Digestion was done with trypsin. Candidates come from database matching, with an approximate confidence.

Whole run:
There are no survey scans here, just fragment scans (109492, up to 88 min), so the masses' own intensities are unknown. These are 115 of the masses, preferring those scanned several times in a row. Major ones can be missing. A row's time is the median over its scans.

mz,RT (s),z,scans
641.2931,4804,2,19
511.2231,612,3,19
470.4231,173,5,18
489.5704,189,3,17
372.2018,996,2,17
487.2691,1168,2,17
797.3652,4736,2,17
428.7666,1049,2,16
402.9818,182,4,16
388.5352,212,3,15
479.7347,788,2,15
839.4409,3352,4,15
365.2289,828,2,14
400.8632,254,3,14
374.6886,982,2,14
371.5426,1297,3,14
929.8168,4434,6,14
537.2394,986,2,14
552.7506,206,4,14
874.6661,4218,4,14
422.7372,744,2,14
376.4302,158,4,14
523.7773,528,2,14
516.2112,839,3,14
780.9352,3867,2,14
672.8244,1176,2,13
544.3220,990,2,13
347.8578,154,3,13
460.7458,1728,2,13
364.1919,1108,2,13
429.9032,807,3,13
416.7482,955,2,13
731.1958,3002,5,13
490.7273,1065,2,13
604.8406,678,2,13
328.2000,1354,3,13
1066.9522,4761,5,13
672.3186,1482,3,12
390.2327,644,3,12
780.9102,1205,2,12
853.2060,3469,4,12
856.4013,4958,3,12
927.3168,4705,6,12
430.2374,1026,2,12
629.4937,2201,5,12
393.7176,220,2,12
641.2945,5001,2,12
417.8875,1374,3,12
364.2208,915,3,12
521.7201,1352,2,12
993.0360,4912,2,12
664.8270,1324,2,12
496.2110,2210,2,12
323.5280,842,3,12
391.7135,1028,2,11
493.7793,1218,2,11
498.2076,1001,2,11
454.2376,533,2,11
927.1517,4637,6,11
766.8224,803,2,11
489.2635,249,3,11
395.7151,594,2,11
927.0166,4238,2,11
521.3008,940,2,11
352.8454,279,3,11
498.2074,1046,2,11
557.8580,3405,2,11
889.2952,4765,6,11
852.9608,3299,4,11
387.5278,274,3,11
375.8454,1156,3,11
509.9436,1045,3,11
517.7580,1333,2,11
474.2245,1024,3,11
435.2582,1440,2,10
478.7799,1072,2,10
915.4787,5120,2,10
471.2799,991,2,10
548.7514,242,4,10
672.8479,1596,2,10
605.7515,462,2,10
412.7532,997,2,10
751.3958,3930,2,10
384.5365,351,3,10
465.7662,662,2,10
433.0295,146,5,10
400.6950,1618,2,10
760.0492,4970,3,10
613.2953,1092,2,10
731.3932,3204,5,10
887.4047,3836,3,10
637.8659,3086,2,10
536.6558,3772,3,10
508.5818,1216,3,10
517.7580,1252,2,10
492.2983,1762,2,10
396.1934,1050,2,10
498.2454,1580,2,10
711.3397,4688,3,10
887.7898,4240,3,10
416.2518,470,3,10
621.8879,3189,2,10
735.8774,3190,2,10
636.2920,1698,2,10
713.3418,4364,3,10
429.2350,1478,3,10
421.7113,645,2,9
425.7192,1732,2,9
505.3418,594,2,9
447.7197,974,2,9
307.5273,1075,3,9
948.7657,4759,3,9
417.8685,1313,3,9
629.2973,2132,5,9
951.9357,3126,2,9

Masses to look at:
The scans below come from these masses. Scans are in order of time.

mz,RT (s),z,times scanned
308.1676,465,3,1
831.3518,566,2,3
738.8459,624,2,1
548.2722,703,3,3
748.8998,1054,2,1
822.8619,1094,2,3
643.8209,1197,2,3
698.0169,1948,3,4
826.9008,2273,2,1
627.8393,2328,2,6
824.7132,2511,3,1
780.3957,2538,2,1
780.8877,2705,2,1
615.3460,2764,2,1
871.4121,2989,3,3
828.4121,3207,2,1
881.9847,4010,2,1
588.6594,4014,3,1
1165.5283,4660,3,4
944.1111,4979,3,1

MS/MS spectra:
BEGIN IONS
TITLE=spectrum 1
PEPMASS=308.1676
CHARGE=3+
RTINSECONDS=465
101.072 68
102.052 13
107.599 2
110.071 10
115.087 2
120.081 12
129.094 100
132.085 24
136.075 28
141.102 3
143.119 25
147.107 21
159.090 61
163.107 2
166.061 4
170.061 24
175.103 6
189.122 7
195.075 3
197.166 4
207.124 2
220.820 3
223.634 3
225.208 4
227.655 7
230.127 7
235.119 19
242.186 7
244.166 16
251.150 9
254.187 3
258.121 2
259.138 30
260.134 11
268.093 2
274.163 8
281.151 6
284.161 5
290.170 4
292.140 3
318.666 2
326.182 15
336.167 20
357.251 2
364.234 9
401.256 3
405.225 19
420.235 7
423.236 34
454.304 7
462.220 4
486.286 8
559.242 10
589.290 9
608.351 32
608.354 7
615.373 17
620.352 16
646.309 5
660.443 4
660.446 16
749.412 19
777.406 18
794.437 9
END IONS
Assigned peaks:
| m/z | ion |
|---|---|
| 189.12 | y2 +GL |
| 326.18 | y3 +H |
| 423.24 | y4 +P |
| 608.35 | y6 +GK |
| 794.44 | y7 +W |
| 405.23 | y4-18 |
| 777.41 | y7-17 |
| 101.07 | a2 |
| 292.14 | PHG internal |
| 420.24 | GKPH internal |
| 110.07 | H immonium |
| 159.09 | W immonium |
Best candidate: GAWGKPHGL - 99%

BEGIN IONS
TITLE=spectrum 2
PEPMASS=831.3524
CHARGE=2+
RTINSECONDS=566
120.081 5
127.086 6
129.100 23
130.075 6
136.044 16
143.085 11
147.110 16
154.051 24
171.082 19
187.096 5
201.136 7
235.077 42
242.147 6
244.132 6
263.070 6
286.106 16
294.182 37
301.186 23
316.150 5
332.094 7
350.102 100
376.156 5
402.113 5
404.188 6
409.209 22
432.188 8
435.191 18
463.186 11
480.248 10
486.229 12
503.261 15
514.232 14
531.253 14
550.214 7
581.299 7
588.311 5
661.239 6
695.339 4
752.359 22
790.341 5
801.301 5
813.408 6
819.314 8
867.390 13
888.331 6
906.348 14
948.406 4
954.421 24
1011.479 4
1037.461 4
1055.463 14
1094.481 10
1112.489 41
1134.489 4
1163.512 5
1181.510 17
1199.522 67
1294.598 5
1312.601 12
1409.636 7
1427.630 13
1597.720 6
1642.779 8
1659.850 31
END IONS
Assigned peaks:
| m/z | ion |
|---|---|
| 147.11 | y1 +K |
| 294.18 | y2 +F |
| 409.21 | y3 +N(deam) |
| 480.25 | y4 +A |
| 581.30 | y5 +T |
| 695.34 | y6 +N |
| 752.36 | y7 +G |
| 867.39 | y8 +D |
| 954.42 | y9 +S |
| 1055.46 | y10 +T |
| 1112.49 | y11 +G |
| 1199.52 | y12 +S |
| 1312.60 | y13 +L |
| 1427.63 | y14 +D |
| 235.08 | b2 +SM(ox) |
| 350.10 | b3 +D |
| 463.19 | b4 +L |
| 550.21 | b5 +S |
| 1037.46 | y10-18 |
| 1094.48 | y11-18 |
| 1181.51 | y12-18 |
| 1294.60 | y13-18 |
| 1409.64 | y14-18 |
| 286.11 | b3-64 |
| 332.09 | b3-18 |
| 435.19 | a4 |
| 263.07 | M(ox)D internal |
| 316.15 | DLS internal |
| 376.16 | M(ox)DL internal |
| 120.08 | F immonium |
Best candidate: SM(ox)DLSGTSDGNTAN(deam)FK - 99%

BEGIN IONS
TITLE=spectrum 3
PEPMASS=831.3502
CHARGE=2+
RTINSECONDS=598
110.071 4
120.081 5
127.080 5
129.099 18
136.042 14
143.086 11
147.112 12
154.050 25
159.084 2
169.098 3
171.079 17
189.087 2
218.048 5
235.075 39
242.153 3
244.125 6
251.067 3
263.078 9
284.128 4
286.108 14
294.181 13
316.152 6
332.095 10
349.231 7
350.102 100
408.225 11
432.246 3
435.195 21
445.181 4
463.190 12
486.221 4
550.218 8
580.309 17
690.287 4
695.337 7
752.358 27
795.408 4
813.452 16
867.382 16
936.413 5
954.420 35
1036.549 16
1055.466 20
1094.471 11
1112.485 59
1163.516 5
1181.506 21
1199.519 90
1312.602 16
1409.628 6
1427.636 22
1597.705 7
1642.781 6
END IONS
Same precursor as scan 2. A modification may sit on another residue here, which would move the fragments between the two sites. Shared peaks include that scan's y7, y8, y9, y10, y11, y12, y13 and y14.
Assigned peaks:
| m/z | ion |
|---|---|
| 147.11 | y1 +K |
| 294.18 | y2 +F |
| 408.23 | y3 +N |
| 580.31 | y5 +TA |
| 695.34 | y6 +N(deam) |
| 752.36 | y7 +G |
| 867.38 | y8 +D |
| 954.42 | y9 +S |
| 1055.47 | y10 +T |
| 1112.49 | y11 +G |
| 1199.52 | y12 +S |
| 1312.60 | y13 +L |
| 1427.64 | y14 +D |
| 235.08 | b2 +SM(ox) |
| 350.10 | b3 +D |
| 463.19 | b4 +L |
| 550.22 | b5 +S |
| 936.41 | y9-18 |
| 1094.47 | y11-18 |
| 1181.51 | y12-18 |
| 1409.63 | y14-18 |
| 332.10 | b3-18 |
| 486.22 | b5-64 |
| 435.20 | a4 |
| 189.09 | TS internal |
| 316.15 | DLS internal |
| 120.08 | F immonium |
Best candidate: SM(ox)DLSGTSDGN(deam)TANFK - 99%

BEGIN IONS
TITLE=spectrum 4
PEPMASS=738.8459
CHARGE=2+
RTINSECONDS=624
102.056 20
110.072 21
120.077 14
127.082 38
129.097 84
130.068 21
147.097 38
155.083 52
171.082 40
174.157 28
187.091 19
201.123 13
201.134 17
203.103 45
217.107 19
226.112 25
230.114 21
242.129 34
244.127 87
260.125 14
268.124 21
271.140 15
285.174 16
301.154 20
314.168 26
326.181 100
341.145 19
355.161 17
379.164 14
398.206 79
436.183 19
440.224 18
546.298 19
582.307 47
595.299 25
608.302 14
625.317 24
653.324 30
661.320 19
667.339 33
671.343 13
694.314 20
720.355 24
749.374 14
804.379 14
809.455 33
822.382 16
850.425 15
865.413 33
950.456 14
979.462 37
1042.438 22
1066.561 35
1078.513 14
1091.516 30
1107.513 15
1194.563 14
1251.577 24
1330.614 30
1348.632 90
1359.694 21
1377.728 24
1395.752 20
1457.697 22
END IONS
Assigned peaks:
| m/z | ion |
|---|---|
| 546.30 | y5 |
| 661.32 | y6 +D |
| 865.41 | y8 +GF |
| 979.46 | y9 +N |
| 1107.51 | y10 +Q |
| 1194.56 | y11 +S |
| 1251.58 | y12 +G |
| 1348.63 | y13 +P |
| 1330.61 | y13-18 |
Best candidate: GAPGSQNGFDNSGLR - 99%

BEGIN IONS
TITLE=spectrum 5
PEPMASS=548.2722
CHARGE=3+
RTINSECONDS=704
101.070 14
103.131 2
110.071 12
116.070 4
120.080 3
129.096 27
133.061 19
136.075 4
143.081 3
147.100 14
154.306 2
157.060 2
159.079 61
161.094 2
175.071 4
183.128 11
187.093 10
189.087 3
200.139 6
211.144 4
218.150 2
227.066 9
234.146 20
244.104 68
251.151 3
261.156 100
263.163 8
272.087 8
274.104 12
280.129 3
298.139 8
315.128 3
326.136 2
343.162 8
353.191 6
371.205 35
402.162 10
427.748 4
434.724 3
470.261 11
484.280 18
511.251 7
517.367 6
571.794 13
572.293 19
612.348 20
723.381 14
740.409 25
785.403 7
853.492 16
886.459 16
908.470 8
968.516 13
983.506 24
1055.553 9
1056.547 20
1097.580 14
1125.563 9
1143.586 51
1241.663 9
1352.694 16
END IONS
Assigned peaks:
| m/z | ion |
|---|---|
| 234.15 | y2 +SK |
| 371.21 | y3 +H |
| 612.35 | y5 +QI |
| 740.41 | y6 +Q |
| 853.49 | y7 +L |
| 968.52 | y8 +D |
| 1055.55 | y9 +S |
| 571.79 | y10^2 +S |
| 1241.66 | y11 +V |
| 159.08 | b2 +SA |
| 274.10 | b3 +D |
| 402.16 | b4 +Q |
| 353.19 | y3-18 |
| 723.38 | y6-17 |
| 1125.56 | y10-17 |
| 1352.69 | y12-17 |
| 343.16 | DQV internal |
| 101.07 | Q immonium |
| 110.07 | H immonium |
Best candidate: SADQVSSDLQQIHSK - 99%

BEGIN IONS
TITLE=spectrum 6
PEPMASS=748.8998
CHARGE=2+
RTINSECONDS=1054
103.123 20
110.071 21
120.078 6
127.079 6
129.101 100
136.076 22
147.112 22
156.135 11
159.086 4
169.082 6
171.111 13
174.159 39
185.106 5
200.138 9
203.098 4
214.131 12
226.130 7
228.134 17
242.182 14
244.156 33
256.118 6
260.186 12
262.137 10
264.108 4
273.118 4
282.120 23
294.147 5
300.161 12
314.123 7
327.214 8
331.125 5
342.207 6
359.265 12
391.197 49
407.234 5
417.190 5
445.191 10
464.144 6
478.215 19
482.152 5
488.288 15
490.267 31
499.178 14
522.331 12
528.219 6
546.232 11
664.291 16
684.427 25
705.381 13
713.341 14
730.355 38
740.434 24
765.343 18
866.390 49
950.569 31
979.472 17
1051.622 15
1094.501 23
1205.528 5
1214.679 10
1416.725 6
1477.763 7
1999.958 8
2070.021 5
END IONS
Assigned peaks:
| m/z | ion |
|---|---|
| 147.11 | y1 +K |
| 740.43 | y8 |
| 950.57 | y10 +PI |
| 1051.62 | y11 +T |
| 1214.68 | y12 +Y |
| 282.12 | b3 +SGH |
| 445.19 | b4 +Y |
| 546.23 | b5 +T |
| 129.10 | y1-18 |
| 264.11 | b3-18 |
| 528.22 | b5-18 |
| 417.19 | a4 |
| 110.07 | H immonium |
| 136.08 | Y immonium |
Best candidate: SGHYTPIPAGASPLK picked at isotope +1 - 90%

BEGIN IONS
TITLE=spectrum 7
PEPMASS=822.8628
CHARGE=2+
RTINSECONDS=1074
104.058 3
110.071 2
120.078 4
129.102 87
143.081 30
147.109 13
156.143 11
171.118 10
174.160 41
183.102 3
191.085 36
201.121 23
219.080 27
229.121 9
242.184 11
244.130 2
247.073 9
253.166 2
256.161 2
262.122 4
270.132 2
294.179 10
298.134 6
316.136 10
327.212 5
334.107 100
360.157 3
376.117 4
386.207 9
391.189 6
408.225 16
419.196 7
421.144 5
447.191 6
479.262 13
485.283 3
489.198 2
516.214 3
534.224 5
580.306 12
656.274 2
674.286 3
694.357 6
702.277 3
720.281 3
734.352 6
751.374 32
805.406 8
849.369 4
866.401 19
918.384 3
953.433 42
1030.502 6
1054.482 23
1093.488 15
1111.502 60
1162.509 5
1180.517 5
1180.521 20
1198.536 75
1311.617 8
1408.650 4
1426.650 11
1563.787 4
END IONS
Compared with scan 3, the neutral mass is about 16.97 Da lighter. Recurring here: scan 3's y2, y3 and y5.
Assigned peaks:
| m/z | ion |
|---|---|
| 294.18 | y2 +FK |
| 408.23 | y3 +N |
| 479.26 | y4 +A |
| 580.31 | y5 +T |
| 694.36 | y6 +N |
| 751.37 | y7 +G |
| 866.40 | y8 +D |
| 953.43 | y9 +S |
| 1054.48 | y10 +T |
| 1111.50 | y11 +G |
| 1198.54 | y12 +S |
| 1311.62 | y13 +L |
| 1426.65 | y14 +D |
| 219.08 | b2 +SM |
| 334.11 | b3 +D |
| 447.19 | b4 +L |
| 534.22 | b5 +S |
| 129.10 | y1-18 |
| 734.35 | y7-17 |
| 849.37 | y8-17 |
| 1093.49 | y11-18 |
| 1180.52 | y12-18 |
| 516.21 | b5-18 |
| 674.29 | b7-18 |
| 191.09 | a2 |
| 419.20 | a4 |
| 229.12 | DL internal |
| 247.07 | MD internal |
| 360.16 | MDL internal |
Best candidate: SMDLSGTSDGNTANFK - 99%

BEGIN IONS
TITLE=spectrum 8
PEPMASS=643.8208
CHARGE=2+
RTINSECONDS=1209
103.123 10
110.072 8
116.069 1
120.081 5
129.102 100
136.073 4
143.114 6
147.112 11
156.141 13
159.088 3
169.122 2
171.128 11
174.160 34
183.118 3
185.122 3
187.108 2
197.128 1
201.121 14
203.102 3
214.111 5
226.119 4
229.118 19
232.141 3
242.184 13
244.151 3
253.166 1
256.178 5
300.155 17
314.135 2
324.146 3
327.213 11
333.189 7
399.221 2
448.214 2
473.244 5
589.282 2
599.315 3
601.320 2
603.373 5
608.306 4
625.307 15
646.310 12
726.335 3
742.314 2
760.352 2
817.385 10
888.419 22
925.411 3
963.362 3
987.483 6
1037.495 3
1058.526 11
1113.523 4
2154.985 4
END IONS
Assigned peaks:
| m/z | ion |
|---|---|
| 147.11 | y1 +K |
| 333.19 | y2 +W |
| 448.21 | y3 +D |
| 646.31 | y5 +PT |
| 760.35 | y6 +N |
| 817.39 | y7 +G |
| 888.42 | y8 +A |
| 987.48 | y9 +V |
| 1058.53 | y10 +A |
| 229.12 | b2 +VE |
| 300.16 | b3 +A |
| 399.22 | b4 +V |
| 129.10 | y1-18 |
| 201.12 | a2 |
| 314.14 | PTD internal |
| 159.09 | W immonium |
Best candidate: VEAVAGNPTDWK - 99%

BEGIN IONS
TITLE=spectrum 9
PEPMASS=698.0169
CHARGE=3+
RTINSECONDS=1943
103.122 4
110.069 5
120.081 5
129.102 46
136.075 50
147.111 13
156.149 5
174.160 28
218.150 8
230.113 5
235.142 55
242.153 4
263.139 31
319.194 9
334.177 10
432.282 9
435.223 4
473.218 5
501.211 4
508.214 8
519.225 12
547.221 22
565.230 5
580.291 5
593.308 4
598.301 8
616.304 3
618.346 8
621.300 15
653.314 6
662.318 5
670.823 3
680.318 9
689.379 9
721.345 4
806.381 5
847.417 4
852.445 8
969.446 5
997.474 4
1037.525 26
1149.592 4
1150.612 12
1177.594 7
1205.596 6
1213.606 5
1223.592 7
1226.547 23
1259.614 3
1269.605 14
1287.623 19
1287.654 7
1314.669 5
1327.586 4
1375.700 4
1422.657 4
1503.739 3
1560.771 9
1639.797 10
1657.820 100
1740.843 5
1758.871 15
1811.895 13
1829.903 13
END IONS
Assigned peaks:
| m/z | ion |
|---|---|
| 147.11 | y1 +K |
| 218.15 | y2 +A |
| 319.19 | y3 +T |
| 432.28 | y4 +L |
| 618.35 | y6 +AD |
| 689.38 | y7 +A |
| 852.45 | y8 +Y |
| 1037.53 | y10 +GQ |
| 1150.61 | y11 +L |
| 1503.74 | y14 +SEH |
| 1560.77 | y15 +G |
| 1657.82 | y16 +P |
| 1758.87 | y17 +T |
| 1829.90 | y18 +A |
| 263.14 | b2 +VY |
| 334.18 | b3 +A |
| 435.22 | b4 +T |
| 129.10 | y1-18 |
| 1639.80 | y16-18 |
| 1740.84 | y17-18 |
| 1811.90 | y18-18 |
| 235.14 | a2 |
| 508.21 | PGSEH internal |
| 621.30 | PGSEHL internal |
| 110.07 | H immonium |
| 136.08 | Y immonium |
Best candidate: VYATPGSEHLGQYAADLTAK - 99%

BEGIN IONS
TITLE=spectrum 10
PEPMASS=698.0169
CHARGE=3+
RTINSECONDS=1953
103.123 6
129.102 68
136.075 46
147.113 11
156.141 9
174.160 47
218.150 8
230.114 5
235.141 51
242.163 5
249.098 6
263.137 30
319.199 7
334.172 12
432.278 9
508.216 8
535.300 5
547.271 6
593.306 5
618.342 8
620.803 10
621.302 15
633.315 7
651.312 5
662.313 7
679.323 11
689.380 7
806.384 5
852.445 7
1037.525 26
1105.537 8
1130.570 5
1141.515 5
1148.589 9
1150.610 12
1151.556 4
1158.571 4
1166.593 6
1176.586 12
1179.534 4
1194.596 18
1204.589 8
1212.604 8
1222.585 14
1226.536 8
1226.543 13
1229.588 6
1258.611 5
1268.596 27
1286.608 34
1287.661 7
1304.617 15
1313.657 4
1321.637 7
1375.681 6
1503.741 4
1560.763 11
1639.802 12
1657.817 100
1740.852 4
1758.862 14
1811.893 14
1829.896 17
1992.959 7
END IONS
Same precursor as scan 9 and at about the same time. Recurring here: scan 9's y8, y10, y11, y14, y15, y16, y17 and y18.
Assigned peaks:
| m/z | ion |
|---|---|
| 147.11 | y1 +K |
| 218.15 | y2 +A |
| 319.20 | y3 +T |
| 432.28 | y4 +L |
| 618.34 | y6 +AD |
| 689.38 | y7 +A |
| 852.45 | y8 +Y |
| 1037.53 | y10 +GQ |
| 1150.61 | y11 +L |
| 1287.66 | y12 +H |
| 1503.74 | y14 +SE |
| 1560.76 | y15 +G |
| 1657.82 | y16 +P |
| 1758.86 | y17 +T |
| 1829.90 | y18 +A |
| 1992.96 | y19 +Y |
| 263.14 | b2 +VY |
| 334.17 | b3 +A |
| 620.80 | b12^2 |
| 129.10 | y1-18 |
| 1639.80 | y16-18 |
| 1740.85 | y17-18 |
| 1811.89 | y18-18 |
| 1222.59 | b12-18 |
| 235.14 | a2 |
| 508.22 | PGSEH internal |
| 621.30 | PGSEHL internal |
| 136.08 | Y immonium |
Best candidate: VYATPGSEHLGQYAADLTAK - 99%

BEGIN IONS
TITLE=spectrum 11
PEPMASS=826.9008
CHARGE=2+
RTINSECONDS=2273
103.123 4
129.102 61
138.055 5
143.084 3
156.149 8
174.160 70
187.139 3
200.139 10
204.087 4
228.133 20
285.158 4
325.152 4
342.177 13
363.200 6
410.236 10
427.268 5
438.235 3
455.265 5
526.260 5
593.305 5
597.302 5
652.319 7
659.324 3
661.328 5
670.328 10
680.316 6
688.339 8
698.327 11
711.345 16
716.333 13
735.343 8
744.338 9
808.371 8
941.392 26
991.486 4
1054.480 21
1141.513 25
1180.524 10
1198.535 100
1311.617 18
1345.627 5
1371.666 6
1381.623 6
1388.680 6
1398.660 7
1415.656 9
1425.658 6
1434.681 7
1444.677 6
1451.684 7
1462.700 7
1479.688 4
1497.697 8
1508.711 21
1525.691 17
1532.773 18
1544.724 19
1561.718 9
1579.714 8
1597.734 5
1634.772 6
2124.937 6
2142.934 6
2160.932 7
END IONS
Assigned peaks:
| m/z | ion |
|---|---|
| 363.20 | y3 +STR |
| 526.26 | y4 +Y |
| 597.30 | y5 +A |
| 711.35 | y6 +N |
| 941.39 | y8 +DD |
| 1054.48 | y9 +L |
| 1141.51 | y10 +S |
| 1198.54 | y11 +G |
| 1311.62 | y12 +L |
| 1425.66 | y13 +N |
| 228.13 | b3 +GGI |
| 342.18 | b4 +N |
| 455.27 | b5 +L |
| 808.37 | y7-18 |
| 1180.52 | y11-18 |
| 325.15 | b4-17 |
| 438.24 | b5-17 |
| 200.14 | a3 |
| 427.27 | a5 |
| 285.16 | GIN internal |
Best candidate: GGINLGSLDDNAYSTR - 99%

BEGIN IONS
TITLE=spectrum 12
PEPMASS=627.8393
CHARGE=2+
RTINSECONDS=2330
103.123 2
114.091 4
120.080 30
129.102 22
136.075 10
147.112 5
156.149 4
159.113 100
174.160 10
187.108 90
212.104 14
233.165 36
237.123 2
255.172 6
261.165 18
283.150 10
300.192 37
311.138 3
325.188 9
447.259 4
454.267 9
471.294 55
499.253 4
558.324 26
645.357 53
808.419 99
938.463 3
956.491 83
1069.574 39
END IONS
Assigned peaks:
| m/z | ion |
|---|---|
| 147.11 | y1 +K |
| 471.29 | y4 +PNL |
| 558.32 | y5 +S |
| 645.36 | y6 +S |
| 808.42 | y7 +Y |
| 187.11 | b2 +SV |
| 300.19 | b3 +L |
| 447.26 | b4 +F |
| 129.10 | y1-18 |
| 454.27 | y4-17 |
| 938.46 | y8-17 |
| 159.11 | a2 |
| 212.10 | PN internal |
| 311.14 | FY internal |
| 325.19 | PNL internal |
| 120.08 | F immonium |
| 136.08 | Y immonium |
Best candidate: SVLFYSSPNLK - 99%

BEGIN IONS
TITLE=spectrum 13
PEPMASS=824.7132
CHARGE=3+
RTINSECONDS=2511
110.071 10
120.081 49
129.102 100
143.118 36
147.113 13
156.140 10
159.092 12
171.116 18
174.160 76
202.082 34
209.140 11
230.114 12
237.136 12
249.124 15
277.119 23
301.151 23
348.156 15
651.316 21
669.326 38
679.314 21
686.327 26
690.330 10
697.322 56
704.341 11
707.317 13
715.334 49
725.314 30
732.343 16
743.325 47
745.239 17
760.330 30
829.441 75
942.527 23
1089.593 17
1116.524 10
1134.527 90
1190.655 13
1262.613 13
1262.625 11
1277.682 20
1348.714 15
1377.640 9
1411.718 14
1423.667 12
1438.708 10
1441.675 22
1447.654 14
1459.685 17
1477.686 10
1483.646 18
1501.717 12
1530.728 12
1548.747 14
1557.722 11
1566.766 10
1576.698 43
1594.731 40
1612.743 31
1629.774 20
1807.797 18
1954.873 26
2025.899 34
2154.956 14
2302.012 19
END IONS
Assigned peaks:
| m/z | ion |
|---|---|
| 147.11 | y1 +K |
| 1134.53 | y11 |
| 1262.63 | y12 +K |
| 1807.80 | y16 |
| 1954.87 | y17 +F |
| 2025.90 | y18 +A |
| 2154.96 | y19 +E |
| 2302.01 | y20 +F |
| 171.12 | b2 +AV |
| 129.10 | y1-18 |
| 1116.52 | y11-18 |
| 143.12 | a2 |
| 348.16 | FEA internal |
| 120.08 | F immonium |
| 159.09 | W immonium |
Best candidate: AVFEAFDEDWKPNTSGTSDVEK - 90%

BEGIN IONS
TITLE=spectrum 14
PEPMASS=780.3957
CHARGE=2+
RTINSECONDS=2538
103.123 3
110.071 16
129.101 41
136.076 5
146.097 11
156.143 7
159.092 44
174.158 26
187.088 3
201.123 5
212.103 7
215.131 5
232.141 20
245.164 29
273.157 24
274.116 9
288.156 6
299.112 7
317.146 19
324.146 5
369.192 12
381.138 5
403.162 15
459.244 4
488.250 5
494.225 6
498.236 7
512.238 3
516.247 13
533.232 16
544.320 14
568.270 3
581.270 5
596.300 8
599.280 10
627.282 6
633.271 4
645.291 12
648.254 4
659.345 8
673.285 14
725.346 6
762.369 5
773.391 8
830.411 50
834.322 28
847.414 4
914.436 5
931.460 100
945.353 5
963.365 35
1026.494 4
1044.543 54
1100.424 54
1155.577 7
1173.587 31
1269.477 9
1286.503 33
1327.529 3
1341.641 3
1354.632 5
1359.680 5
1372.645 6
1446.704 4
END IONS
Assigned peaks:
| m/z | ion |
|---|---|
| 544.32 | y5 |
| 659.35 | y6 +D |
| 773.39 | y7 +N |
| 830.41 | y8 +G |
| 931.46 | y9 +T |
| 1044.54 | y10 +I |
| 1173.59 | y11 +E |
| 1446.70 | y13 +SW |
| 201.12 | b2 +IS |
| 516.25 | b4 +WE |
| 914.44 | y9-17 |
| 1155.58 | y11-18 |
| 369.19 | b3-18 |
| 498.24 | b4-18 |
| 488.25 | a4 |
| 403.16 | SWE internal |
| 159.09 | W immonium |
Best candidate: ISWEITGNDANALR - 99%

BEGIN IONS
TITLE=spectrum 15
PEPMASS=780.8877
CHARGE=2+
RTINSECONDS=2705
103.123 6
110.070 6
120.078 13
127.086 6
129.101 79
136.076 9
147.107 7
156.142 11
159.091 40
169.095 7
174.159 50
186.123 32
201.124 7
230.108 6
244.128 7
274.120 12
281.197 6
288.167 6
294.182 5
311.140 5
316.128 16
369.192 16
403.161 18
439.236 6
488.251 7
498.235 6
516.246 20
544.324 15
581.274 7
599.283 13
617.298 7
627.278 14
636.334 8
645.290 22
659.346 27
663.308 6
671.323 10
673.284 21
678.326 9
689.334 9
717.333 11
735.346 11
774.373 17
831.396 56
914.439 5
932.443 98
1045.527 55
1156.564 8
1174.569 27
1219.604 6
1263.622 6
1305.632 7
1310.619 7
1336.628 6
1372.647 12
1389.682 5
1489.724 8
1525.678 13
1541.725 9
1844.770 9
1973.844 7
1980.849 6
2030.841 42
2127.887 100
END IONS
Compared with scan 14, this peptide measures about 0.98 Da heavier. The peaks in common include that scan's b2, b4, y5 and y6. Moved by the same mass: that scan's y7 to 774.37, y8 to 831.40, y9 to 932.44, y10 to 1045.53, y11 to 1174.57.
Assigned peaks:
| m/z | ion |
|---|---|
| 544.32 | y5 |
| 659.35 | y6 +D |
| 774.37 | y7 +N(deam) |
| 831.40 | y8 +G |
| 932.44 | y9 +T |
| 1045.53 | y10 +I |
| 1174.57 | y11 +E |
| 201.12 | b2 +IS |
| 516.25 | b4 +WE |
| 914.44 | y9-18 |
| 1156.56 | y11-18 |
| 369.19 | b3-18 |
| 498.24 | b4-18 |
| 488.25 | a4 |
| 403.16 | SWE internal |
| 159.09 | W immonium |
Best candidate: ISWEITGN(deam)DANALR - 99%

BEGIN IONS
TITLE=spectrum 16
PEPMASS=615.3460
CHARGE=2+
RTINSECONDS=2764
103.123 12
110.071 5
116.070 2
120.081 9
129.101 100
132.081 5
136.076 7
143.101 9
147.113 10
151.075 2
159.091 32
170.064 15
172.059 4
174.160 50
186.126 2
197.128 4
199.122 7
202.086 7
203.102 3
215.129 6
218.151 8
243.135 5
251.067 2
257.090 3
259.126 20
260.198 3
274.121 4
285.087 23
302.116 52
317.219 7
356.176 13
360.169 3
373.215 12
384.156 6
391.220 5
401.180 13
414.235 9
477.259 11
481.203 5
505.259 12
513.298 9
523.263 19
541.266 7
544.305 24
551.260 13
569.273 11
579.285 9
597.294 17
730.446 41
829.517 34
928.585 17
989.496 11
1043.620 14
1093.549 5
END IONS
Assigned peaks:
| m/z | ion |
|---|---|
| 147.11 | y1 +K |
| 218.15 | y2 +A |
| 317.22 | y3 +V |
| 730.45 | y7 |
| 829.52 | y8 +V |
| 928.59 | y9 +V |
| 1043.62 | y10 +D |
| 302.12 | b2 +WD |
| 401.18 | b3 +V |
| 129.10 | y1-18 |
| 513.30 | y5-17 |
| 274.12 | a2 |
| 414.24 | VLSN internal |
| 159.09 | W immonium |
Best candidate: WDVVLSNVVAK - 99%

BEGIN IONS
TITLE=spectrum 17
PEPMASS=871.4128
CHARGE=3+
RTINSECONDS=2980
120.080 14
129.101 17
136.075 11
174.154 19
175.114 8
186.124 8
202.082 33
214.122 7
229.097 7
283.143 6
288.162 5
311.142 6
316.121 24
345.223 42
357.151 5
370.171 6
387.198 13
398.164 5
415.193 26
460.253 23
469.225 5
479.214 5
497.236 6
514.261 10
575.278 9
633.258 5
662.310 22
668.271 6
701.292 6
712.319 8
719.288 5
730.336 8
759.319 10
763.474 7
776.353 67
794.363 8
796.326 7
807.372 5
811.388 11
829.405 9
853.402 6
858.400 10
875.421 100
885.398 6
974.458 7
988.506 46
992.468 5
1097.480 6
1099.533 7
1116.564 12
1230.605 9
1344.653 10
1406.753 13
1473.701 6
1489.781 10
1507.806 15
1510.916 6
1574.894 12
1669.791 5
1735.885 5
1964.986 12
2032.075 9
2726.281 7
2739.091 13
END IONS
Assigned peaks:
| m/z | ion |
|---|---|
| 345.22 | y3 +GLR |
| 460.25 | y4 +N(deam) |
| 575.28 | y5 +D |
| 662.31 | y6 +S |
| 776.35 | y7 +N |
| 875.42 | y8 +V |
| 988.51 | y9 +I |
| 1116.56 | y10 +Q |
| 1230.61 | y11 +N |
| 1344.65 | y12 +N |
| 1473.70 | y13 +E |
| 202.08 | b2 +SN |
| 316.12 | b3 +N |
| 415.19 | b4 +V |
| 514.26 | b5 +V |
| 730.34 | b7 +DT |
| 829.41 | b8 +V |
| 992.47 | b9 +Y |
| 858.40 | y8-17 |
| 398.16 | b4-17 |
| 497.24 | b5-17 |
| 712.32 | b7-18 |
| 811.39 | b8-18 |
| 974.46 | b9-18 |
| 387.20 | a4 |
| 357.15 | NNQ internal |
| 479.21 | DTVY internal |
| 120.08 | F immonium |
| 136.08 | Y immonium |
Best candidate: SNNVVDTVYFENNQIVNSDN(deam)GLR - 99%

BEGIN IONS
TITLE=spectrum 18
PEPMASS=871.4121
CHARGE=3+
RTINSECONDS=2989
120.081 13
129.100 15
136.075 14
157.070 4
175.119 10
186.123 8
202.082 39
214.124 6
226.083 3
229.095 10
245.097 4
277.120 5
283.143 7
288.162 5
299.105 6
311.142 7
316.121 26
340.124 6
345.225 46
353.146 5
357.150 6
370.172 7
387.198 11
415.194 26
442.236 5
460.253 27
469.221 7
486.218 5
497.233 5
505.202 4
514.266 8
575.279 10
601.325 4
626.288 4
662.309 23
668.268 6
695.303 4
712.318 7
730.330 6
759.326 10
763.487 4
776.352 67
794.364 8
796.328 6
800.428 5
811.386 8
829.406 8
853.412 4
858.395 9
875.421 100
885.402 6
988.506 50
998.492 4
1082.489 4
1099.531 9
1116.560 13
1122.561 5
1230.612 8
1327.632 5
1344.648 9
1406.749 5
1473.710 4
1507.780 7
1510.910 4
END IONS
Same precursor as scan 17 and at about the same time. Shared peaks include scan 17's y6, y7, y8, y9, y10, y11, y12 and y13.
Assigned peaks:
| m/z | ion |
|---|---|
| 175.12 | y1 +R |
| 345.23 | y3 +GL |
| 460.25 | y4 +N(deam) |
| 575.28 | y5 +D |
| 662.31 | y6 +S |
| 776.35 | y7 +N |
| 875.42 | y8 +V |
| 988.51 | y9 +I |
| 1116.56 | y10 +Q |
| 1230.61 | y11 +N |
| 1344.65 | y12 +N |
| 1473.71 | y13 +E |
| 1099.53 | y19^2 |
| 202.08 | b2 +SN |
| 316.12 | b3 +N |
| 415.19 | b4 +V |
| 514.27 | b5 +V |
| 730.33 | b7 +DT |
| 829.41 | b8 +V |
| 759.33 | y7-17 |
| 858.40 | y8-17 |
| 1327.63 | y12-17 |
| 497.23 | b5-17 |
| 712.32 | b7-18 |
| 811.39 | b8-18 |
| 387.20 | a4 |
| 229.10 | NN internal |
| 277.12 | FE internal |
| 283.14 | YF-28 internal |
| 311.14 | YF internal |
| 357.15 | NNQ internal |
| 505.20 | FENN internal |
| 120.08 | F immonium |
| 136.08 | Y immonium |
Best candidate: SNNVVDTVYFENNQIVNSDN(deam)GLR - 99%

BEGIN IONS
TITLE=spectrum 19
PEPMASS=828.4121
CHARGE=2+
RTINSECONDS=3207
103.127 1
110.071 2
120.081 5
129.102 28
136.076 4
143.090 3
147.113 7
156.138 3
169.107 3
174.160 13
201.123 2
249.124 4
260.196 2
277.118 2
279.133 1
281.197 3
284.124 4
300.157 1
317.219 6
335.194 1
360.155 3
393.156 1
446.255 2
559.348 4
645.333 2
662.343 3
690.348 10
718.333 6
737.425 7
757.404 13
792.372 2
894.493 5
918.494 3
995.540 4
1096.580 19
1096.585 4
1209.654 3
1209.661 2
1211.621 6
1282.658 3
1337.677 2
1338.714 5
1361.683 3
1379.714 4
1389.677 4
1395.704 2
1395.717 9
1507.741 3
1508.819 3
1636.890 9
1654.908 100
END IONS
Assigned peaks:
| m/z | ion |
|---|---|
| 147.11 | y1 +K |
| 335.19 | y3 +TS |
| 894.49 | y8 |
| 995.54 | y9 +T |
| 1096.59 | y10 +T |
| 1211.62 | y11 +D |
| 1282.66 | y12 +A |
| 1379.71 | y13 +P |
| 690.35 | y13^2 |
| 277.12 | b2 +FE |
| 129.10 | y1-18 |
| 1361.68 | y13-18 |
| 249.12 | a2 |
| 120.08 | F immonium |
Best candidate: FEPADTTFVAELTSK - 99%

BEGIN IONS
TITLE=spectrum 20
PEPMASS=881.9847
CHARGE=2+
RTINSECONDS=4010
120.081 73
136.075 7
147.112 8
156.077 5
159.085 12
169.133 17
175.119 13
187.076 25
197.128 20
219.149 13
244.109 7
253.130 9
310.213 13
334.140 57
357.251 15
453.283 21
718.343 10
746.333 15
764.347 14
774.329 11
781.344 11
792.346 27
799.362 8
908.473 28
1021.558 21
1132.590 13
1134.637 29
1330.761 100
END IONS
Assigned peaks:
| m/z | ion |
|---|---|
| 147.11 | y1 +K |
| 357.25 | y3 +PI |
| 908.47 | y8 |
| 1021.56 | y9 +L |
| 1134.64 | y10 +L |
| 1330.76 | y12 +PV |
| 334.14 | b3 +GEF |
| 169.13 | VP-28 internal |
| 197.13 | VP internal |
| 310.21 | PVL internal |
| 120.08 | F immonium |
| 136.08 | Y immonium |
Best candidate: GEFVPVLLAETSYPIK - 90%

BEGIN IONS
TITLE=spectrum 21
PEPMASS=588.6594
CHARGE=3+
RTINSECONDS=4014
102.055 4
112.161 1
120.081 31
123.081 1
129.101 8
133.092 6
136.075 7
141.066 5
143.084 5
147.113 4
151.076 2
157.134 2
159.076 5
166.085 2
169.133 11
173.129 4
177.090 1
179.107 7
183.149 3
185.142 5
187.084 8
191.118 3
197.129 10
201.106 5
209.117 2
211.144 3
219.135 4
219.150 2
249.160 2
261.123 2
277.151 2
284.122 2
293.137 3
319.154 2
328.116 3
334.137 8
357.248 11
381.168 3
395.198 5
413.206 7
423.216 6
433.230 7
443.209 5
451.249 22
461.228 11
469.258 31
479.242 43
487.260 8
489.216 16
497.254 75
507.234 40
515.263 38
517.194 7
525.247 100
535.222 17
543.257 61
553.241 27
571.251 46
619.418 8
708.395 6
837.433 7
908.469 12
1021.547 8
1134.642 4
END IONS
Assigned peaks:
| m/z | ion |
|---|---|
| 147.11 | y1 +K |
| 357.25 | y3 +PI |
| 708.40 | y6 +TSY |
| 837.43 | y7 +E |
| 908.47 | y8 +A |
| 1021.55 | y9 +L |
| 1134.64 | y10 +L |
| 334.14 | b3 +GEF |
| 129.10 | y1-18 |
| 159.08 | a2 |
| 102.06 | E immonium |
| 120.08 | F immonium |
| 136.08 | Y immonium |
Best candidate: GEFVPVLLAETSYPIK picked at isotope +1 - 80% / anything else - 20%

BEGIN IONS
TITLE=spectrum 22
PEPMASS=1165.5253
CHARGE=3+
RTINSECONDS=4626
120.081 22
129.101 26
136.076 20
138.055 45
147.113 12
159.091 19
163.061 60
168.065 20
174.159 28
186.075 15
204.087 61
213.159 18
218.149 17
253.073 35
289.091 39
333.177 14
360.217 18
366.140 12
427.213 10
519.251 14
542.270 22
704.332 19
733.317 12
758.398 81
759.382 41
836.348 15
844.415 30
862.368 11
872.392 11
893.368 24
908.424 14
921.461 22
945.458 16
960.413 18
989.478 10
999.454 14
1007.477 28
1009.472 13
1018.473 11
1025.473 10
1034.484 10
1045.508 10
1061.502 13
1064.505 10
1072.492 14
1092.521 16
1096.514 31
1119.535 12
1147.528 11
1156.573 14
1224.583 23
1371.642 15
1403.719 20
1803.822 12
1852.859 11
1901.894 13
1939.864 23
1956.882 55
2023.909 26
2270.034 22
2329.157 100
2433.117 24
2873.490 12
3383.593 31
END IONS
Assigned peaks:
| m/z | ion |
|---|---|
| 147.11 | y1 +K |
| 218.15 | y2 +A |
| 758.40 | y7 |
| 921.46 | y8 +Y |
| 1224.58 | y11 +ESS |
| 1371.64 | y12 +F |
| 1956.88 | y18 |
| 908.42 | b8 |
| 1007.48 | b9 +V |
| 1064.51 | b10 +G |
| 2270.03 | b21 |
| 129.10 | y1-18 |
| 1939.86 | y18-17 |
| 704.33 | b7-18 |
| 989.48 | b9-18 |
| 120.08 | F immonium |
| 136.08 | Y immonium |
| 159.09 | W immonium |
Best candidate: GSTDITFWVGETGWPTDGTNFESSYPTLDNAK picked at isotope +1 - 55% / GSTDITFWVGETGWPTDGTNFESSYPTLDN(deam)AK - 30% / anything else - 15%

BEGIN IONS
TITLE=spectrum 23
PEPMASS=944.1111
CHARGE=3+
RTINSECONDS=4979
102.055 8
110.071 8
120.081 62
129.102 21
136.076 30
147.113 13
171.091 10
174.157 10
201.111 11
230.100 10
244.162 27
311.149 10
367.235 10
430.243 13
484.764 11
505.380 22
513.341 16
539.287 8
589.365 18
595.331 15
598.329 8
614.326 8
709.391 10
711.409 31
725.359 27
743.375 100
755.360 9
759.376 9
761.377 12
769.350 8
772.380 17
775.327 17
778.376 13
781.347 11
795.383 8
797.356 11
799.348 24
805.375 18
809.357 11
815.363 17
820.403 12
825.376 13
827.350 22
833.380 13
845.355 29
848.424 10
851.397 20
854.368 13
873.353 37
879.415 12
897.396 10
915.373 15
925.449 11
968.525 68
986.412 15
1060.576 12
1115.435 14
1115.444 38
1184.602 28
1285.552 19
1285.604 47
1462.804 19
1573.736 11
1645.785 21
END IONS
Assigned peaks:
| m/z | ion |
|---|---|
| 147.11 | y1 +K |
| 244.16 | y2 +P |
| 430.24 | y3 +W |
| 968.53 | y8 |
| 484.76 | y8^2 |
| 1184.60 | y10 +SE |
| 915.37 | b8 |
| 986.41 | b9 +A |
| 1115.44 | b10 +E |
| 1285.55 | b12 +LG |
| 129.10 | y1-18 |
| 755.36 | y6-17 |
| 539.29 | PVNVE internal |
| 725.36 | PVNVEW internal |
| 102.06 | E immonium |
| 120.08 | F immonium |
Best candidate: TPEDDELDAELGFLTSEPVNVEWPK - 90%

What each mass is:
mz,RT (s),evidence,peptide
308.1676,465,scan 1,GAWGKPHGL
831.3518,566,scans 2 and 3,SM(ox)DLSGTSDGNTAN(deam)FK
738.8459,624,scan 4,GAPGSQNGFDNSGLR
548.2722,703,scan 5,SADQVSSDLQQIHSK
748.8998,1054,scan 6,SGHYTPIPAGASPLK picked at isotope +1
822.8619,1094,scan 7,SMDLSGTSDGNTANFK
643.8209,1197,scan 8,VEAVAGNPTDWK
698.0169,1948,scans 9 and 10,VYATPGSEHLGQYAADLTAK
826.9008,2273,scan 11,GGINLGSLDDNAYSTR
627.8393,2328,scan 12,SVLFYSSPNLK
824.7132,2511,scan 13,AVFEAFDEDWKPNTSGTSDVEK
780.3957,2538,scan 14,ISWEITGNDANALR
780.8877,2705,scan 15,ISWEITGN(deam)DANALR
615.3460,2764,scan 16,WDVVLSNVVAK
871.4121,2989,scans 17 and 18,SNNVVDTVYFENNQIVNSDN(deam)GLR
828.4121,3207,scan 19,FEPADTTFVAELTSK
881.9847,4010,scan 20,GEFVPVLLAETSYPIK
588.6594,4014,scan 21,GEFVPVLLAETSYPIK picked at isotope +1 (uncertain)
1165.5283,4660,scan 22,GSTDITFWVGETGWPTDGTNFESSYPTLDNAK picked at isotope +1 (uncertain)
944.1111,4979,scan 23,TPEDDELDAELGFLTSEPVNVEWPK